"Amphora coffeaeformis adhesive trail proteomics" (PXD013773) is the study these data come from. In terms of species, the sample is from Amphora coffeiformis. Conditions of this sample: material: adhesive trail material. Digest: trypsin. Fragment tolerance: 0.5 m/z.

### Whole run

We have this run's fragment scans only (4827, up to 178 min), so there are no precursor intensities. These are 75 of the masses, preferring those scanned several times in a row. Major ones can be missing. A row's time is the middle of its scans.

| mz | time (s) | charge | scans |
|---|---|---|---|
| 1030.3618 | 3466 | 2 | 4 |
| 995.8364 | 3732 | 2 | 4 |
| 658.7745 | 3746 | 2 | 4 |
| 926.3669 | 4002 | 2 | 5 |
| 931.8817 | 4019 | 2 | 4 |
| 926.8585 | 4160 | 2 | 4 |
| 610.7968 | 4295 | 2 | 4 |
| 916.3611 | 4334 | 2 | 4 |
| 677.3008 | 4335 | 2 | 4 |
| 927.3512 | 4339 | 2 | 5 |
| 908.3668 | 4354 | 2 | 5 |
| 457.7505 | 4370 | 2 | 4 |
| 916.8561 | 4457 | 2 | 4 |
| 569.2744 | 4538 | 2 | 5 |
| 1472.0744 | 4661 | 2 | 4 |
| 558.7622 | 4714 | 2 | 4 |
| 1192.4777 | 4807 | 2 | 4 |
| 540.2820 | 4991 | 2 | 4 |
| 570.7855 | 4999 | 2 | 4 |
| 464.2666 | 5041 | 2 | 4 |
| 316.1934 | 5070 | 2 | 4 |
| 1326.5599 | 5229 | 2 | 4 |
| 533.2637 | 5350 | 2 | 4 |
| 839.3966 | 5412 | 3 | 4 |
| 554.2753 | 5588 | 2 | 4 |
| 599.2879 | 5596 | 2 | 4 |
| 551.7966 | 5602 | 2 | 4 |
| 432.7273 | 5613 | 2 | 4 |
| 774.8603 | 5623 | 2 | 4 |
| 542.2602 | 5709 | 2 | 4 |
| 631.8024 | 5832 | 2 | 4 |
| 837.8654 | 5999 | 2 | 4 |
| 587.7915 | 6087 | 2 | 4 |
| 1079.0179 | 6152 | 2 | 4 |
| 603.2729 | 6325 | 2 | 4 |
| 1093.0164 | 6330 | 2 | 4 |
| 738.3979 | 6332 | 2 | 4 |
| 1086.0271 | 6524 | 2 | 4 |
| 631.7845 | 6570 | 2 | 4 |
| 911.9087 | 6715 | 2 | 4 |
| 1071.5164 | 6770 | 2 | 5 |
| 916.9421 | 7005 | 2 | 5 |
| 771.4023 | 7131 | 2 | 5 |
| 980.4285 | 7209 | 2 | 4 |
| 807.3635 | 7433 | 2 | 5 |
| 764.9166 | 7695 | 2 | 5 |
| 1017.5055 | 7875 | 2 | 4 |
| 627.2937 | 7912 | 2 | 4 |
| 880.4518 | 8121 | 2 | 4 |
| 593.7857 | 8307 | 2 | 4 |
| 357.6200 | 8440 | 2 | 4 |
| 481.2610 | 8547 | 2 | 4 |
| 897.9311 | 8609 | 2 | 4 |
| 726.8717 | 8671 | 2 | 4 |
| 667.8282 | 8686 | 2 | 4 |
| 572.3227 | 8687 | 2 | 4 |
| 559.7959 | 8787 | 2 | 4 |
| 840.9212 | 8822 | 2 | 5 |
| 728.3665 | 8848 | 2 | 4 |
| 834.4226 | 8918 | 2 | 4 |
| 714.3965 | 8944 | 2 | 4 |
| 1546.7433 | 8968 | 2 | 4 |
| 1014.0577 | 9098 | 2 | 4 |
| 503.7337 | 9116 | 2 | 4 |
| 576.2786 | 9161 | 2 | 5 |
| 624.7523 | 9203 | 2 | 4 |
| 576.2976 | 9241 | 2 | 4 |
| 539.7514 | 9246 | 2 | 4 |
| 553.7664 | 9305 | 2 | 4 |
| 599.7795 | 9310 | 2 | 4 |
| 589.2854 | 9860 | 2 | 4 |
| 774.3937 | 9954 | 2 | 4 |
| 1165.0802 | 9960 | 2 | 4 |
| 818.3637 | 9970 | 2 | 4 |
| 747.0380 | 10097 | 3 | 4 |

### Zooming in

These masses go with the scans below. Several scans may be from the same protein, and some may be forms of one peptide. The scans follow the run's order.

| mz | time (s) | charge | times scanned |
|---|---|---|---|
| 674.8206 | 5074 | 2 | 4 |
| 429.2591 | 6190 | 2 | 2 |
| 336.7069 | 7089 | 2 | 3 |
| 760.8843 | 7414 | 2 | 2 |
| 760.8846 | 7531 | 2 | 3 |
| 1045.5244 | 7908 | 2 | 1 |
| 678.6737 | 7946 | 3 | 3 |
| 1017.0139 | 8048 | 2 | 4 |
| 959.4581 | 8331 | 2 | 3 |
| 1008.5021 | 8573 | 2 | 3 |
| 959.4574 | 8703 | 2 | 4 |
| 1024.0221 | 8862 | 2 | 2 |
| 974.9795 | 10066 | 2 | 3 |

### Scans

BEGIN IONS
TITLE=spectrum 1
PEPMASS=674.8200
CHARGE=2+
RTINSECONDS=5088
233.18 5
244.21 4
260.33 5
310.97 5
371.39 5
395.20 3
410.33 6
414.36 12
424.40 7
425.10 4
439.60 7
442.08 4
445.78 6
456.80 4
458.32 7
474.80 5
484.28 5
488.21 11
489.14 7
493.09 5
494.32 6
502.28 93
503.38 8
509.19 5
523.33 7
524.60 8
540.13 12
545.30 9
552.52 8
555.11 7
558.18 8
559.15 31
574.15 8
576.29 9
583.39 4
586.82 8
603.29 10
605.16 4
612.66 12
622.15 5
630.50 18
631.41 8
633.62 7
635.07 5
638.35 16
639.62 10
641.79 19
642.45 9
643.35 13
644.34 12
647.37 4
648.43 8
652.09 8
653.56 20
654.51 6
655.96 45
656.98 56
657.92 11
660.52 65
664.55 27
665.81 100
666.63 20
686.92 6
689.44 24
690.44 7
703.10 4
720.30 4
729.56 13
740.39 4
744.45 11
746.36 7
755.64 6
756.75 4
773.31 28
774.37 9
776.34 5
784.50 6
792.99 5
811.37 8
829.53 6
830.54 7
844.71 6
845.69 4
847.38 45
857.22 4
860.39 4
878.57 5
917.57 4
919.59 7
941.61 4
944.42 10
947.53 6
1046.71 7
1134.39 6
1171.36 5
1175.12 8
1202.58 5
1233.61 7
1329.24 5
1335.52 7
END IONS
Fragment matches:
ion	m/z
y(4)	502.28
y(5)	603.29
y(6)	660.52
y(7)	773.31
y(10)++	552.52
y(12)++	639.62
b(6)	576.29
b(7)	689.44
b(8)	746.36
b(9)	847.38
b(10)	944.42
y(4)-H2O	484.28
y(6)-NH3	643.35
y(11)-H2O++	586.82
y(12)-H2O++	630.50
b(6)-H2O	558.18
b(9)-H2O	829.53
precursor-H2O++	665.81
y(4) isotope	503.38
b(7) isotope	690.44
y(7) isotope	774.37
Top hit: ASSSD[+57.0215]ALGTPETR [0.35]; or [+57.0215]-ASSSDALGTPETR [0.30]; or anything else [0.35]
From: VWFD domain-containing protein (A0A516EZ61), if the peptide is right

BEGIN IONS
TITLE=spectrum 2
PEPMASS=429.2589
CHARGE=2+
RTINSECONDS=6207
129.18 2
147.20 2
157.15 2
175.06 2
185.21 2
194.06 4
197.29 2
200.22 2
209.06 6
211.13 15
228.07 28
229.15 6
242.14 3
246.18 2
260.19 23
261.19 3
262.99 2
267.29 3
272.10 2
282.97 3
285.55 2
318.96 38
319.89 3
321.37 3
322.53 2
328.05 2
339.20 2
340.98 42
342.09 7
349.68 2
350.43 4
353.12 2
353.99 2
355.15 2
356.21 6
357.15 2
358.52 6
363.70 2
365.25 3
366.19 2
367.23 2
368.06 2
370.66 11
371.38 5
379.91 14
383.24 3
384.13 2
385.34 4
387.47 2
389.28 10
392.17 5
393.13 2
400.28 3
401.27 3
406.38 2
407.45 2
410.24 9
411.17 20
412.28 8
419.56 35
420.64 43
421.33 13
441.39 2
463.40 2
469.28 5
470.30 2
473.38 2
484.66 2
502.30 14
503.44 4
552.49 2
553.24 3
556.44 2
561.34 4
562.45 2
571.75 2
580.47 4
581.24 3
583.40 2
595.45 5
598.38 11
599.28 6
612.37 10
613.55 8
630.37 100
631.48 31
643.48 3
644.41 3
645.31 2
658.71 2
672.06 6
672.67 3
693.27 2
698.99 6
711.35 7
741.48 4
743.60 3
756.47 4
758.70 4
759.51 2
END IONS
Fragment matches:
ion	m/z
y(1)	147.20
y(2)	260.19
y(3)	389.28
y(4)	502.30
y(5)	630.37
y(6)++	379.91
b(2)	228.07
b(3)	356.21
b(4)	469.28
b(5)	598.38
b(6)	711.35
y(2)-H2O	242.14
y(5)-H2O	612.37
y(6)-H2O++	370.66
b(2)-NH3	211.13
a(2)	200.22
precursor-H2O++	420.64
b(3) isotope	357.15
b(4) isotope	470.30
y(4) isotope	503.44
y(5) isotope	631.48
Top hit: VQQIEIK [0.99]
From: Choice-of-anchor A domain-containing protein (ACOF00016_LOCUS346, A0A7S3KY60)

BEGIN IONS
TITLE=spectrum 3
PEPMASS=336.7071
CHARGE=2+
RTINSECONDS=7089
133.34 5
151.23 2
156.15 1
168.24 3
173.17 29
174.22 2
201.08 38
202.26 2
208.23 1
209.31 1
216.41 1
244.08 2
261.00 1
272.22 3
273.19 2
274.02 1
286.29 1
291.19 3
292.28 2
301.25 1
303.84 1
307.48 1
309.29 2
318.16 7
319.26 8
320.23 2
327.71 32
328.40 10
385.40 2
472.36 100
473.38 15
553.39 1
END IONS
Fragment matches: nothing assigned
Top hit: none found

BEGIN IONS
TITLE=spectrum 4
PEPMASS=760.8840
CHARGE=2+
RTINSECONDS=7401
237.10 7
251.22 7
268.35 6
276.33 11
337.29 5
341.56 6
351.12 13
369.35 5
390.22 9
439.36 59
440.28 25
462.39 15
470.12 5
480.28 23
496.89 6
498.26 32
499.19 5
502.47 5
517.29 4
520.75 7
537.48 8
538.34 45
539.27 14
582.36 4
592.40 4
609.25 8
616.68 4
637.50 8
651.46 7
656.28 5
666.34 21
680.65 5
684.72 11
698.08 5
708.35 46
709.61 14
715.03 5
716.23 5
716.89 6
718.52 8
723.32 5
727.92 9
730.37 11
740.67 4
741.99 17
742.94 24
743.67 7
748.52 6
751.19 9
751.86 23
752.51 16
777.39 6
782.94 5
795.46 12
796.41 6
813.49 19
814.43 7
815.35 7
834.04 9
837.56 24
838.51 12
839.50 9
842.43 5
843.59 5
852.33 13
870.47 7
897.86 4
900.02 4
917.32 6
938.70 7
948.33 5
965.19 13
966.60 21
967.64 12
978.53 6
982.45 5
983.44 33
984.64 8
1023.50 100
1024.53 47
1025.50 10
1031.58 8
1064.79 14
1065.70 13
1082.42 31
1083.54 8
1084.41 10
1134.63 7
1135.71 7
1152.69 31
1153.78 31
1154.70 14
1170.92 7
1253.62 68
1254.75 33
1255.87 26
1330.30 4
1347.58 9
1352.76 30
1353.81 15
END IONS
Fragment matches:
ion	m/z
y(2)	276.33
y(3)	439.36
y(4)	538.34
y(5)	651.46
y(6)	708.35
y(7)	837.56
y(8)	966.60
y(9)	1023.50
y(10)	1152.69
y(11)	1253.62
y(12)	1352.76
b(3)	268.35
b(4)	369.35
b(5)	498.26
b(8)	813.49
b(9)	870.47
b(10)	983.44
b(11)	1082.42
y(10)-H2O	1134.63
b(4)-H2O	351.12
b(5)-H2O	480.28
b(6)-H2O	537.48
b(7)-H2O	666.34
b(8)-H2O	795.46
b(9)-H2O	852.33
a(9)	842.43
precursor-H2O++	751.86
b(5) isotope	499.19
y(4) isotope	539.27
b(8)-H2O isotope	796.41
b(8) isotope	814.43
y(7) isotope	838.51
y(8) isotope	967.64
b(10) isotope	984.64
y(9) isotope	1024.53
b(11) isotope	1083.54
y(10)-H2O isotope	1135.71
y(11) isotope	1254.75
y(12) isotope	1353.81
Top hit: PAVTEGEEGLVYTR [0.99]
From: Uncharacterized protein (A0A516EZ42)

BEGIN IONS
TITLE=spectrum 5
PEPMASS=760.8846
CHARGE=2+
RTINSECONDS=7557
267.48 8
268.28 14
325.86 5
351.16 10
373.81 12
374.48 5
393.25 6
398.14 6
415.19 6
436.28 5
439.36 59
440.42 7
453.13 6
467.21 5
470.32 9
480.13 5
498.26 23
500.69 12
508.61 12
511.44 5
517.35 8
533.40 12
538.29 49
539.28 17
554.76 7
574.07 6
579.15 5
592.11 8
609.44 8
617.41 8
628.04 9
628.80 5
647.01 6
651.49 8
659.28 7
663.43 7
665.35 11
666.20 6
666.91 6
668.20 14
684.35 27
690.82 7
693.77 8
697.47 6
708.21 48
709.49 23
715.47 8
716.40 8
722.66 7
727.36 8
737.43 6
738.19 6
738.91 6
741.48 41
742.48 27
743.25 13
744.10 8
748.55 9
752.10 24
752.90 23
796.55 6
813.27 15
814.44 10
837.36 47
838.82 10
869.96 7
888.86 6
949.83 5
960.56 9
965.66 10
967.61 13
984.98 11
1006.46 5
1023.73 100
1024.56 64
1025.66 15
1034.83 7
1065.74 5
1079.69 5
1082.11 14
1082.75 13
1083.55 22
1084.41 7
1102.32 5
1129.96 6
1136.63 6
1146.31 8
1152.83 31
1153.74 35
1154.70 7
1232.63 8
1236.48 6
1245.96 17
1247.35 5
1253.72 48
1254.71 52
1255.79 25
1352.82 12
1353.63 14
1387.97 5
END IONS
Same precursor as scan 4, but 3 min later. The peaks in common include that scan's y(4), y(5), y(6), y(7), y(9), y(10), y(11) and y(12).
Fragment matches:
ion	m/z
y(3)	439.36
y(4)	538.29
y(5)	651.49
y(6)	708.21
y(7)	837.36
y(9)	1023.73
y(10)	1152.83
y(11)	1253.72
y(12)	1352.82
b(3)	268.28
b(5)	498.26
b(7)	684.35
b(8)	813.27
b(11)	1082.75
y(9)-NH3	1006.46
b(4)-H2O	351.16
b(10)-H2O	965.66
a(5)	470.32
precursor-H2O++	752.10
y(3) isotope	440.42
y(4) isotope	539.28
b(8) isotope	814.44
y(9) isotope	1024.56
Top hit: PAVTEGEEGLVYTR [0.99]
From: Uncharacterized protein (A0A516EZ42)

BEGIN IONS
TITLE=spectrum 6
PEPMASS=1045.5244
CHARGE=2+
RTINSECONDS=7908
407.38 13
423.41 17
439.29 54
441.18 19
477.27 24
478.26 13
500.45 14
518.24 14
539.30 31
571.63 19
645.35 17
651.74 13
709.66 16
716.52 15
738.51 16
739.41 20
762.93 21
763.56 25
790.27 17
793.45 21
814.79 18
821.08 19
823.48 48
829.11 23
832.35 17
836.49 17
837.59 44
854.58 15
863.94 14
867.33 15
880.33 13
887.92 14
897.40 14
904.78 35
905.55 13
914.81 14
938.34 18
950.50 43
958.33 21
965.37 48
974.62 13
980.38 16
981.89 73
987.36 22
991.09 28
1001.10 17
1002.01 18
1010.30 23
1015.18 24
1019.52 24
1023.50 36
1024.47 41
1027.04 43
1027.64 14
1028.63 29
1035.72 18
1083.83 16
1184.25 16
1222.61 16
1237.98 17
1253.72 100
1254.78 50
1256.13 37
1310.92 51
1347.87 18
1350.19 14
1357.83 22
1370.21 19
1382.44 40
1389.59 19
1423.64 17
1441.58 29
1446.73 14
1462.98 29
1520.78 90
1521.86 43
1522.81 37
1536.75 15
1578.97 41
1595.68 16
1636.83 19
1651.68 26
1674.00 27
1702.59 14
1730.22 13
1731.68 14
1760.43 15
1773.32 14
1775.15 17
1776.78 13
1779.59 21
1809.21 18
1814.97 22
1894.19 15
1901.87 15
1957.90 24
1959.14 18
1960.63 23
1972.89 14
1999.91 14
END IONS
Compared with scan 5, the neutral mass is about 569.28 Da heavier. The peaks in common include scan 5's y(3), y(9) and y(11).
Fragment matches:
ion	m/z
y(3)	439.29
y(9)	1023.50
y(11)	1253.72
y(13)	1423.64
y(14)	1520.78
b(7)	738.51
b(17)	1814.97
y(7) or b(8)	837.59
y(11) isotope	1254.78
y(14) isotope	1521.86
Top hit: [+57.0215]-LINGDPAVTEGEEGLVYTR [0.65]; or LINGD[+57.0215]PAVTEGEEGLVYTR [0.05]; or anything else [0.30]
From: Uncharacterized protein (A0A516EZ42), if the peptide is right

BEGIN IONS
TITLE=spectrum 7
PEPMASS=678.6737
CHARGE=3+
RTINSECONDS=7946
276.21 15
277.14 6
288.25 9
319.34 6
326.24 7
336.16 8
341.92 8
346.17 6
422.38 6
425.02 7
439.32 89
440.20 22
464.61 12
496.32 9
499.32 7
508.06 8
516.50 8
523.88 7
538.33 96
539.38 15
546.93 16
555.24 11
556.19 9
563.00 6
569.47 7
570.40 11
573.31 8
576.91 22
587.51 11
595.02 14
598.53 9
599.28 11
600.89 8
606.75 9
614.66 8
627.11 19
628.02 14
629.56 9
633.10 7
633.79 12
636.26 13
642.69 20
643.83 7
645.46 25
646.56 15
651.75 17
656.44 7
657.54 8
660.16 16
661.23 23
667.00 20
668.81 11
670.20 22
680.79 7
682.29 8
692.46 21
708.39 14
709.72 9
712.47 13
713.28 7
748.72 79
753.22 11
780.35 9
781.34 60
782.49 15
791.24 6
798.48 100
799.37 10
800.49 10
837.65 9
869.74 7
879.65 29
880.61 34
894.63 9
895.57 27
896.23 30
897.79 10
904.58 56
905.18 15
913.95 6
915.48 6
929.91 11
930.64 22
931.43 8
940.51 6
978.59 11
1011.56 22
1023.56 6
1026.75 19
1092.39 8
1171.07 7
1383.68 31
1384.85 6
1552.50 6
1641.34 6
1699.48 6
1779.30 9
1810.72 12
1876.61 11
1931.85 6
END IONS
Relative to scan 5, the neutral mass is about 513.24 Da heavier. Recurring here: that scan's y(3), y(4), y(6), y(7) and y(9). Moved by the same mass: that scan's b(3) to 781.34 (b(8) here), b(5) to 1011.56 (b(10) here).
Fragment matches:
ion	m/z
y(2)	276.21
y(3)	439.32
y(4)	538.33
y(5)++	326.24
y(6)	708.39
y(7)	837.65
y(9)	1023.56
y(10)++	576.91
y(13)++	712.47
y(17)++	904.58
b(7)	682.29
b(8)	781.34
b(10)	1011.56
b(12)++	599.28
b(14)	1383.68
b(14)++	692.46
b(15)++	748.72
b(16)++	798.48
b(18)++	930.64
y(17)-H2O++	895.57
b(5)-H2O	496.32
y(3) isotope	440.20
y(4) isotope	539.38
b(8) isotope	782.49
b(14) isotope	1384.85
Top hit: LIN[+0.9840]GDPAVTEGEEGLVYTR [0.90]
From: Uncharacterized protein (A0A516EZ42)

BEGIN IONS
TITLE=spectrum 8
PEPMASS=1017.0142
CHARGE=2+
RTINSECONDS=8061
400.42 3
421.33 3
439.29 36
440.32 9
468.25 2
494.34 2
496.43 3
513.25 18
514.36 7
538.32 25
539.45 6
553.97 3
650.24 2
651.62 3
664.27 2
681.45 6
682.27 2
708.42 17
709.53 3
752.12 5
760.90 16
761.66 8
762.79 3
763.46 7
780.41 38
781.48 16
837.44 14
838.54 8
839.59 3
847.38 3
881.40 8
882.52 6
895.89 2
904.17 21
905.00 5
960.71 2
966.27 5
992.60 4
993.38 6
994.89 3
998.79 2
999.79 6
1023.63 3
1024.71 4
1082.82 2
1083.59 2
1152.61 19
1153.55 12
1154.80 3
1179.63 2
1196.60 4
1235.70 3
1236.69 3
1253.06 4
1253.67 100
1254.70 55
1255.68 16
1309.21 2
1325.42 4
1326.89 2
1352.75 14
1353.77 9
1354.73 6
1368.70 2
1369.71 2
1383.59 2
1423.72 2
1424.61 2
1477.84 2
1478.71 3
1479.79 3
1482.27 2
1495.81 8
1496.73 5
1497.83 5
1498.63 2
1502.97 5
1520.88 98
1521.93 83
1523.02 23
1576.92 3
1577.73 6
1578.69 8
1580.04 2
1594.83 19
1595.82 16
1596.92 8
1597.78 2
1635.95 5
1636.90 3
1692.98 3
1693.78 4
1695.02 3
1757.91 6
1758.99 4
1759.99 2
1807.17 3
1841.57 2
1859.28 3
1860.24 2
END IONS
Relative to scan 7, the neutral mass is about 0.99 Da lighter. Recurring here: that scan's y(3), y(4), y(6), y(7), y(9) and y(17)++.
Fragment matches:
ion	m/z
y(3)	439.29
y(4)	538.32
y(6)	708.42
y(7)	837.44
y(9)	1023.63
y(10)	1152.61
y(11)	1253.67
y(12)	1352.75
y(13)	1423.72
y(14)	1520.88
y(14)++	760.90
y(15)	1635.95
y(16)	1692.98
y(17)++	904.17
b(5)	513.25
b(7)	681.45
b(8)	780.41
b(9)	881.40
b(12)	1196.60
b(15)	1495.81
b(16)	1594.83
b(17)	1757.91
y(3)-H2O	421.33
y(11)-H2O	1235.70
y(11)-NH3	1236.69
b(7)-NH3	664.27
b(8)-NH3	763.46
b(10)-H2O	992.60
b(12)-NH3	1179.63
b(15)-H2O	1477.84
b(15)-NH3	1478.71
b(16)-NH3	1577.73
y(3) isotope	440.32
b(5) isotope	514.36
y(4) isotope	539.45
b(7) isotope	682.27
y(6) isotope	709.53
b(8) isotope	781.48
y(7) isotope	838.54
y(10) isotope	1153.55
y(11) isotope	1254.70
y(12) isotope	1353.77
y(13) isotope	1424.61
b(15)-NH3 isotope	1479.79
b(15) isotope	1496.73
y(14) isotope	1521.93
b(16) isotope	1595.82
y(15) isotope	1636.90
b(17) isotope	1758.99
Top hit: LINGDPAVTEGEEGLVYTR [0.99]
From: Uncharacterized protein (A0A516EZ42)

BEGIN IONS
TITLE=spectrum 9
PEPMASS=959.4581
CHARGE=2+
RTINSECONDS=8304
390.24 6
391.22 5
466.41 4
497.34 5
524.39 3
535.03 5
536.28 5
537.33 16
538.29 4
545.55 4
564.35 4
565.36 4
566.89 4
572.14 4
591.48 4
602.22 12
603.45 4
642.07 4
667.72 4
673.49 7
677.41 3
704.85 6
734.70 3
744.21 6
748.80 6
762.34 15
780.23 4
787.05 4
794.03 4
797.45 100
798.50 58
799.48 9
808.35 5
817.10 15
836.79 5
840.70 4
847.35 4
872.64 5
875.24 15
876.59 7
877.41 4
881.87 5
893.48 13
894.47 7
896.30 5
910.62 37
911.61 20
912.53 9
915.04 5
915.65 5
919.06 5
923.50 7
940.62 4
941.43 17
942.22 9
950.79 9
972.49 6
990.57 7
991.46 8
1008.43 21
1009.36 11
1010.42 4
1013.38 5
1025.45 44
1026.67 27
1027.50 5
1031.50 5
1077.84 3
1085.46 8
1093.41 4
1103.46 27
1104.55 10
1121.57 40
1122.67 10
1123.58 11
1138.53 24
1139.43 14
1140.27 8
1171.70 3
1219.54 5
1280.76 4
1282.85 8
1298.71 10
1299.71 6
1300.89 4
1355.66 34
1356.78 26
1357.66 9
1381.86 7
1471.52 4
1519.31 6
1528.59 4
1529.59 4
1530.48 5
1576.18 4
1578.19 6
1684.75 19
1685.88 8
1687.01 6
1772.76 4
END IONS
Fragment matches:
ion	m/z
y(4)	390.24
y(5)	537.33
y(7)	797.45
y(8)	910.62
y(9)	1025.45
y(10)	1138.53
y(11)	1298.71
y(12)	1355.66
y(15)++	817.10
b(8)	780.23
b(10)	1008.43
b(11)	1121.57
b(14)	1528.59
b(16)	1684.75
y(11)-H2O	1280.76
b(7)-H2O	602.22
b(8)-H2O	762.34
b(9)-H2O	875.24
b(11)-H2O	1103.46
b(9) or y(8)-NH3	893.48
precursor-H2O++	950.79
y(5) isotope	538.29
y(7) isotope	798.50
y(8) isotope	911.61
b(10) isotope	1009.36
b(11)-H2O isotope	1104.55
b(11) isotope	1122.67
y(10) isotope	1139.43
y(11) isotope	1299.71
y(12) isotope	1356.78
b(14) isotope	1529.59
b(16) isotope	1685.88
Top hit: LGDGGYGC[+57.0215]IDLPYFGVSK [0.99]
From: VWFD domain-containing protein (A0A516EZ43)

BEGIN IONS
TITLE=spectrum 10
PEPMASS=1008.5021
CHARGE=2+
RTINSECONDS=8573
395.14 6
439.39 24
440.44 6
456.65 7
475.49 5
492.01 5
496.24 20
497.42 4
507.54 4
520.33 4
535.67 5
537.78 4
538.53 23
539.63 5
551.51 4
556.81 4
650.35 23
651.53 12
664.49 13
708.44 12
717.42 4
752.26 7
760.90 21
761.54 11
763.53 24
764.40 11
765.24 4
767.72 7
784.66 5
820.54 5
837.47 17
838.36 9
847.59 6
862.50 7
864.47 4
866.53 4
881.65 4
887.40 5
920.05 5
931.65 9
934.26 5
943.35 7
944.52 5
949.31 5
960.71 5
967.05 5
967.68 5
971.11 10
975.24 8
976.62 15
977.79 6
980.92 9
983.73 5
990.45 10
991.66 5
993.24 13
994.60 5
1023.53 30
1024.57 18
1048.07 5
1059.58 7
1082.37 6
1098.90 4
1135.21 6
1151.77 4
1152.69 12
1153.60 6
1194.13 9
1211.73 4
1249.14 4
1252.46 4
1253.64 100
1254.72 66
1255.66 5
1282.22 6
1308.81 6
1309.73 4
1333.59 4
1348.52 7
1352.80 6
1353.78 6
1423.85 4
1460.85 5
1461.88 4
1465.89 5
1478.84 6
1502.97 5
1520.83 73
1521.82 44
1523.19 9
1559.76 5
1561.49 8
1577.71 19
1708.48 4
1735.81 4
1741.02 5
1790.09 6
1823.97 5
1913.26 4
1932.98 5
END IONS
Relative to scan 8, this peptide measures about 17.02 Da lighter. The peaks in common include that scan's y(7), y(9), y(10), y(11), y(12), y(13), y(14) and y(14)++. Moved by the same mass: scan 8's b(5) to 496.24, b(7) to 664.49, b(8) to 763.53, b(9) to 864.47, b(15) to 1478.84.
Fragment matches:
ion	m/z
y(3)	439.39
y(4)	538.53
y(6)	708.44
y(7)	837.47
y(9)	1023.53
y(10)	1152.69
y(11)	1253.64
y(12)	1352.80
y(13)	1423.85
y(14)	1520.83
y(14)++	760.90
b(5)	496.24
b(7)	664.49
b(8)	763.53
b(9)	864.47
b(13)	1308.81
b(15)	1478.84
b(16)	1577.71
b(17)	1741.02
y(4)-H2O	520.33
y(7)-NH3	820.54
b(10)-NH3	976.62
b(15)-H2O	1460.85
b(16)-H2O	1559.76
b(18)-H2O	1823.97
y(3) isotope	440.44
b(5) isotope	497.42
y(4) isotope	539.63
b(8) isotope	764.40
y(7) isotope	838.36
b(10)-NH3 isotope	977.79
y(9) isotope	1024.57
y(10) isotope	1153.60
y(11) isotope	1254.72
b(13) isotope	1309.73
y(12) isotope	1353.78
b(15)-H2O isotope	1461.88
y(14) isotope	1521.82
Top hit: LIN[-17.0265]GDPAVTEGEEGLVYTR [0.65]; or anything else [0.35]
From: Uncharacterized protein (A0A516EZ42), if the peptide is right

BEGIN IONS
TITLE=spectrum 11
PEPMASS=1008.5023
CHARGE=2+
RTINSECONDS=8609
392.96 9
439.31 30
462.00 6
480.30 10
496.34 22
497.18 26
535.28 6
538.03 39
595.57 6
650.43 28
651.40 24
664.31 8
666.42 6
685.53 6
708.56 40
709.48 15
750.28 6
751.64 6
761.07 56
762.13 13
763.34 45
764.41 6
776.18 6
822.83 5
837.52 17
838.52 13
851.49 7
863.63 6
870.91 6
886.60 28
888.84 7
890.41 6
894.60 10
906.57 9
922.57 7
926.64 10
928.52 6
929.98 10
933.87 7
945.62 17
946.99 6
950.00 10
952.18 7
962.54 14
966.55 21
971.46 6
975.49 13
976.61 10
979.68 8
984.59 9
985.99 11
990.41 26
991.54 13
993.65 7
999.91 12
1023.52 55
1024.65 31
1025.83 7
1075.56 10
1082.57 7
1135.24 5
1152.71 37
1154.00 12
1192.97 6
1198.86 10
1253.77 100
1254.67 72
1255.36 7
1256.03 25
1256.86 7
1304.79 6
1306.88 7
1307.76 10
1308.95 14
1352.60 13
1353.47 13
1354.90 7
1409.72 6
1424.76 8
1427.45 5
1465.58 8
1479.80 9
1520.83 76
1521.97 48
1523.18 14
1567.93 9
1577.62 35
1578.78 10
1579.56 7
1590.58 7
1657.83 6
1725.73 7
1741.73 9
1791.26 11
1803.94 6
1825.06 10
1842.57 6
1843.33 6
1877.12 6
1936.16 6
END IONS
Relative to scan 8, the neutral mass is about 17.02 Da lighter. Shared peaks include that scan's y(6), y(7), y(9), y(10), y(11), y(12), y(14) and y(14)++. Shifted by that mass: scan 8's b(5) to 496.34, b(7) to 664.31, b(8) to 763.34, b(16) to 1577.62.
Fragment matches:
ion	m/z
y(3)	439.31
y(4)	538.03
y(6)	708.56
y(7)	837.52
y(8)	966.55
y(9)	1023.52
y(10)	1152.71
y(11)	1253.77
y(12)	1352.60
y(14)	1520.83
y(14)++	761.07
y(18)++	952.18
b(5)	496.34
b(7)	664.31
b(8)	763.34
b(10)	993.65
b(16)	1577.62
y(17)-H2O++	886.60
b(10)-H2O	975.49
b(18)-NH3	1825.06
precursor-H2O++	999.91
y(6) isotope	709.48
b(8) isotope	764.41
y(9) isotope	1024.65
y(11) isotope	1254.67
y(12) isotope	1353.47
y(14) isotope	1521.97
b(16) isotope	1578.78
Top hit: LIN[-17.0265]GDPAVTEGEEGLVYTR [0.60]; or anything else [0.40]
From: Uncharacterized protein (A0A516EZ42), if the peptide is right

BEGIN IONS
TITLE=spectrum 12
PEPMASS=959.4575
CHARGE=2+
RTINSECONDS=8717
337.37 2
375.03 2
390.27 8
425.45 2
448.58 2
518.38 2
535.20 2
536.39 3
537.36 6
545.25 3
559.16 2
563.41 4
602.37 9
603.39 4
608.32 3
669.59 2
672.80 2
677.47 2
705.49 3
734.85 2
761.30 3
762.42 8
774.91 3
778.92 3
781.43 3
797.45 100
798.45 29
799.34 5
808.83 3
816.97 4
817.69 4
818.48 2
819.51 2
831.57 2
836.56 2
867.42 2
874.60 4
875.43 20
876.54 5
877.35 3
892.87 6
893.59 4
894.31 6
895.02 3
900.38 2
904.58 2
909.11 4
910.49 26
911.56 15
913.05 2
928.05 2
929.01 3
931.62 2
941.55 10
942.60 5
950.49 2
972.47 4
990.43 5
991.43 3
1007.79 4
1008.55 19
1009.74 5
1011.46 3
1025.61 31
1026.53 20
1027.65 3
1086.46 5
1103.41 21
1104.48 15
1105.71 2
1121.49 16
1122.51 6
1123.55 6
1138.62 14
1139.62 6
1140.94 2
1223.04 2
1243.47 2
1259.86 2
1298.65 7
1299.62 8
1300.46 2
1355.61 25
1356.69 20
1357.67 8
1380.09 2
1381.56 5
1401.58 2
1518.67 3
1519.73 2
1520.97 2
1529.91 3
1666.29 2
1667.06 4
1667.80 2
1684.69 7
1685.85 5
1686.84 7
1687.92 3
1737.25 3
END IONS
Same precursor as scan 9, but 7 min later. Recurring here: that scan's y(5), y(7), y(8), y(9), y(10), y(11), y(12) and y(15)++.
Fragment matches:
ion	m/z
y(4)	390.27
y(5)	537.36
y(7)	797.45
y(8)	910.49
y(9)	1025.61
y(10)	1138.62
y(11)	1298.65
y(12)	1355.61
y(13)	1518.67
y(15)++	816.97
b(11)	1121.49
b(13)	1381.56
b(16)	1684.69
b(6)-H2O	545.25
b(7)-H2O	602.37
b(8)-H2O	762.42
b(9)-H2O	875.43
b(10)-H2O	990.43
b(11)-H2O	1103.41
a(6)	535.20
y(9)-NH3 or b(10)	1008.55
precursor-H2O++	950.49
b(7)-H2O isotope	603.39
y(7) isotope	798.45
b(9)-H2O isotope	876.54
y(8) isotope	911.56
b(10)-H2O isotope	991.43
y(9) isotope	1026.53
b(11)-H2O isotope	1104.48
b(11) isotope	1122.51
y(10) isotope	1139.62
y(12) isotope	1356.69
y(13) isotope	1519.73
b(16) isotope	1685.85
Top hit: LGDGGYGC[+57.0215]IDLPYFGVSK [0.99]
From: VWFD domain-containing protein (A0A516EZ43)

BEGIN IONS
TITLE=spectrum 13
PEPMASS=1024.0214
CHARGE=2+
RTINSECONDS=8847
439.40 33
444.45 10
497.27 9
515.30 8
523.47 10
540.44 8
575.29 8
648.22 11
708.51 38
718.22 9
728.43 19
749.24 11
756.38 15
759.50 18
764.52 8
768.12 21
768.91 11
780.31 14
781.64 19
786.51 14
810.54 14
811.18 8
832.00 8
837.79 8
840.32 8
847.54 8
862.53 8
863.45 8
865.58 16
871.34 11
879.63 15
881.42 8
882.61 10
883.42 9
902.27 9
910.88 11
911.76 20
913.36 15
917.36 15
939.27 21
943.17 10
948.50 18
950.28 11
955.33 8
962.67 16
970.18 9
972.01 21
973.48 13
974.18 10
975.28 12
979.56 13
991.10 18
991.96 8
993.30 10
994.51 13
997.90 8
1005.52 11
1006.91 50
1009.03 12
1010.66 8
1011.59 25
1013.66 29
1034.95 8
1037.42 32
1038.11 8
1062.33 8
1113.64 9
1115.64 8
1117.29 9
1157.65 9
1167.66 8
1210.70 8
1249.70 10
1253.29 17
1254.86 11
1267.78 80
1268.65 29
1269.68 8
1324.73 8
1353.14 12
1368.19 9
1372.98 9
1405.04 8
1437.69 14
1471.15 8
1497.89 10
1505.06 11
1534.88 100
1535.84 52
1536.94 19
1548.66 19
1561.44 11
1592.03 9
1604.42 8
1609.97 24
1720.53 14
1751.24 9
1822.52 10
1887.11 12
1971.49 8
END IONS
Relative to scan 8, this peptide measures about 14.01 Da heavier. Recurring here: scan 8's b(9), y(3), y(6) and y(7). Shifted by that mass: scan 8's b(12) to 1210.70, y(9) to 1037.42, y(11) to 1267.78, y(13) to 1437.69, y(14) to 1534.88.
Fragment matches:
ion	m/z
y(3)	439.40
y(6)	708.51
y(7)	837.79
y(9)	1037.42
y(11)	1267.78
y(13)	1437.69
y(14)	1534.88
y(14)++	768.12
b(9)	881.42
b(10)	1010.66
b(12)	1210.70
y(8)-H2O	962.67
y(11)-H2O	1249.70
b(9)-H2O	863.45
y(11) isotope	1268.65
y(14) isotope	1535.84
Top hit: LINGDPAVTEGE[+14.0157]EGLVYTR [0.80]; or LINGDPAVTEGEE[+14.0157]GLVYTR [0.05]; or anything else [0.15]
From: Uncharacterized protein (A0A516EZ42)

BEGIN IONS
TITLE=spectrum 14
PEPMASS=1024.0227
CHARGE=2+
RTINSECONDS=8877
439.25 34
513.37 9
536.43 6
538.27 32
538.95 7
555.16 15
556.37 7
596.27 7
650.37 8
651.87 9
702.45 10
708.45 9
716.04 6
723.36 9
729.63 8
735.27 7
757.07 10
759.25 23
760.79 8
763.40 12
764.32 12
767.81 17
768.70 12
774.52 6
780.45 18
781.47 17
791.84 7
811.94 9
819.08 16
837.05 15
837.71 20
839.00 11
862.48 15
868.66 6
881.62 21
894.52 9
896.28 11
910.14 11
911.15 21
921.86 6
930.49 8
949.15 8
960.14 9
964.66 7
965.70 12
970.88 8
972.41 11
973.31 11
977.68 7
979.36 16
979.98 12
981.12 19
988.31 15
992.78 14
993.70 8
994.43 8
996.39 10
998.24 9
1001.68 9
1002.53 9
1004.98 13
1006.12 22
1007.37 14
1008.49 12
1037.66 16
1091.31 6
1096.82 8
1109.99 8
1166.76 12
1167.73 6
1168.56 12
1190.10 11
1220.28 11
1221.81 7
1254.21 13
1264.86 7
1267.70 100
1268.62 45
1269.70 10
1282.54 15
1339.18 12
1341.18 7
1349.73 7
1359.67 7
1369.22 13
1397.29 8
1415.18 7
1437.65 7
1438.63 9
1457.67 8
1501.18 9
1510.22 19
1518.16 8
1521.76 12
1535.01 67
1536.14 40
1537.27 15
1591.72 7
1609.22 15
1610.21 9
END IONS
Compared with scan 8, this peptide measures about 14.02 Da heavier. Shared peaks include that scan's b(5), b(8), b(9), y(3), y(4), y(6) and y(7). Moved by the same mass: that scan's y(9) to 1037.66, y(10) to 1166.76, y(11) to 1267.70, y(13) to 1437.65, y(14) to 1535.01.
Fragment matches:
ion	m/z
y(3)	439.25
y(4)	538.27
y(6)	708.45
y(7)	837.71
y(9)	1037.66
y(10)	1166.76
y(11)	1267.70
y(13)	1437.65
y(14)	1535.01
y(17)++	911.15
b(5)	513.37
b(8)	780.45
b(9)	881.62
y(12)-NH3	1349.73
b(8)-NH3	763.40
y(10) isotope	1167.73
y(11) isotope	1268.62
y(14) isotope	1536.14
Top hit: LINGDPAVTEGE[+14.0157]EGLVYTR [0.75]; or LINGDPAVTEGEE[+14.0157]GLVYTR [0.10]; or anything else [0.15]
From: Uncharacterized protein (A0A516EZ42)

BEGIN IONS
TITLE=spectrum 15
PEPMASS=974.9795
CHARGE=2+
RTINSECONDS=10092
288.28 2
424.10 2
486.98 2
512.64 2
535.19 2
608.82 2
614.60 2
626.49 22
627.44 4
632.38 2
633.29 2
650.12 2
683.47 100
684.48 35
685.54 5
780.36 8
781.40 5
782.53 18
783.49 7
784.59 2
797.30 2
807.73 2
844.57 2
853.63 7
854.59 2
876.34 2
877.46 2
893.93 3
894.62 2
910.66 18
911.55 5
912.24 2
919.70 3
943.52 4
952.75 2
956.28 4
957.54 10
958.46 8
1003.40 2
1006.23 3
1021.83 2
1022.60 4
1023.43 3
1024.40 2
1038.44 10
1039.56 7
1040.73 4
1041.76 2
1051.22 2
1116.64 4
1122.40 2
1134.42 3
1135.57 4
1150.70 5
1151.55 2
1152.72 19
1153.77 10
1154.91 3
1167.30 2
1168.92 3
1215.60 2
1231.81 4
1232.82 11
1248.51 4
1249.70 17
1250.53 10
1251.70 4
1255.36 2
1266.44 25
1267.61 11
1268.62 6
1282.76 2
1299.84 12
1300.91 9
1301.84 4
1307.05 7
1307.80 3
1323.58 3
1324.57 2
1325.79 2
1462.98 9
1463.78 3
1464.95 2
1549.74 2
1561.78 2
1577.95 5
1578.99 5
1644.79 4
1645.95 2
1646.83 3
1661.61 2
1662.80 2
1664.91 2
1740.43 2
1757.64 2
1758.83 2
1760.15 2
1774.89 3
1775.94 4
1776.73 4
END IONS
Fragment matches: nothing assigned
Top hit: unknown

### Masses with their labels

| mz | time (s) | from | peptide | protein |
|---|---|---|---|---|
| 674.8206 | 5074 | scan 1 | ASSSD[+57.0215]ALGTPETR (only a guess) | VWFD domain-containing protein (A0A516EZ61), if the peptide is right |
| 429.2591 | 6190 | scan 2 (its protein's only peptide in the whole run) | VQQIEIK | Choice-of-anchor A domain-containing protein (A0A7S3KY60) (rests on one peptide) |
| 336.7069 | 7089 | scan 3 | not assigned | - |
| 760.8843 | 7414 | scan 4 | PAVTEGEEGLVYTR | Uncharacterized protein (A0A516EZ42) |
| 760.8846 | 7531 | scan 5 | PAVTEGEEGLVYTR | Uncharacterized protein (A0A516EZ42) |
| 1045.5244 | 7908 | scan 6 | [+57.0215]-LINGDPAVTEGEEGLVYTR (uncertain) | Uncharacterized protein (A0A516EZ42), if the peptide is right |
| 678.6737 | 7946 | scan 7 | LIN[+0.9840]GDPAVTEGEEGLVYTR | Uncharacterized protein (A0A516EZ42) |
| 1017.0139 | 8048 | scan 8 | LINGDPAVTEGEEGLVYTR | Uncharacterized protein (A0A516EZ42) |
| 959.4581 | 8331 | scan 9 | LGDGGYGC[+57.0215]IDLPYFGVSK | VWFD domain-containing protein (A0A516EZ43) |
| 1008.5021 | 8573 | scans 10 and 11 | LIN[-17.0265]GDPAVTEGEEGLVYTR (uncertain) | Uncharacterized protein (A0A516EZ42), if the peptide is right |
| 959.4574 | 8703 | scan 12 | LGDGGYGC[+57.0215]IDLPYFGVSK | VWFD domain-containing protein (A0A516EZ43) |
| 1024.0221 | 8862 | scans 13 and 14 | LINGDPAVTEGE[+14.0157]EGLVYTR (site uncertain) | Uncharacterized protein (A0A516EZ42) |
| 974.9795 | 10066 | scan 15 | not assigned | - |

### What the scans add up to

- Scans 4, 5, 7, 8, 13 and 14: 2 peptides of Uncharacterized protein (A0A516EZ42). These scans cover residues 651-669 of its 740 residues. Scans 6, 10 and 11 may belong here too.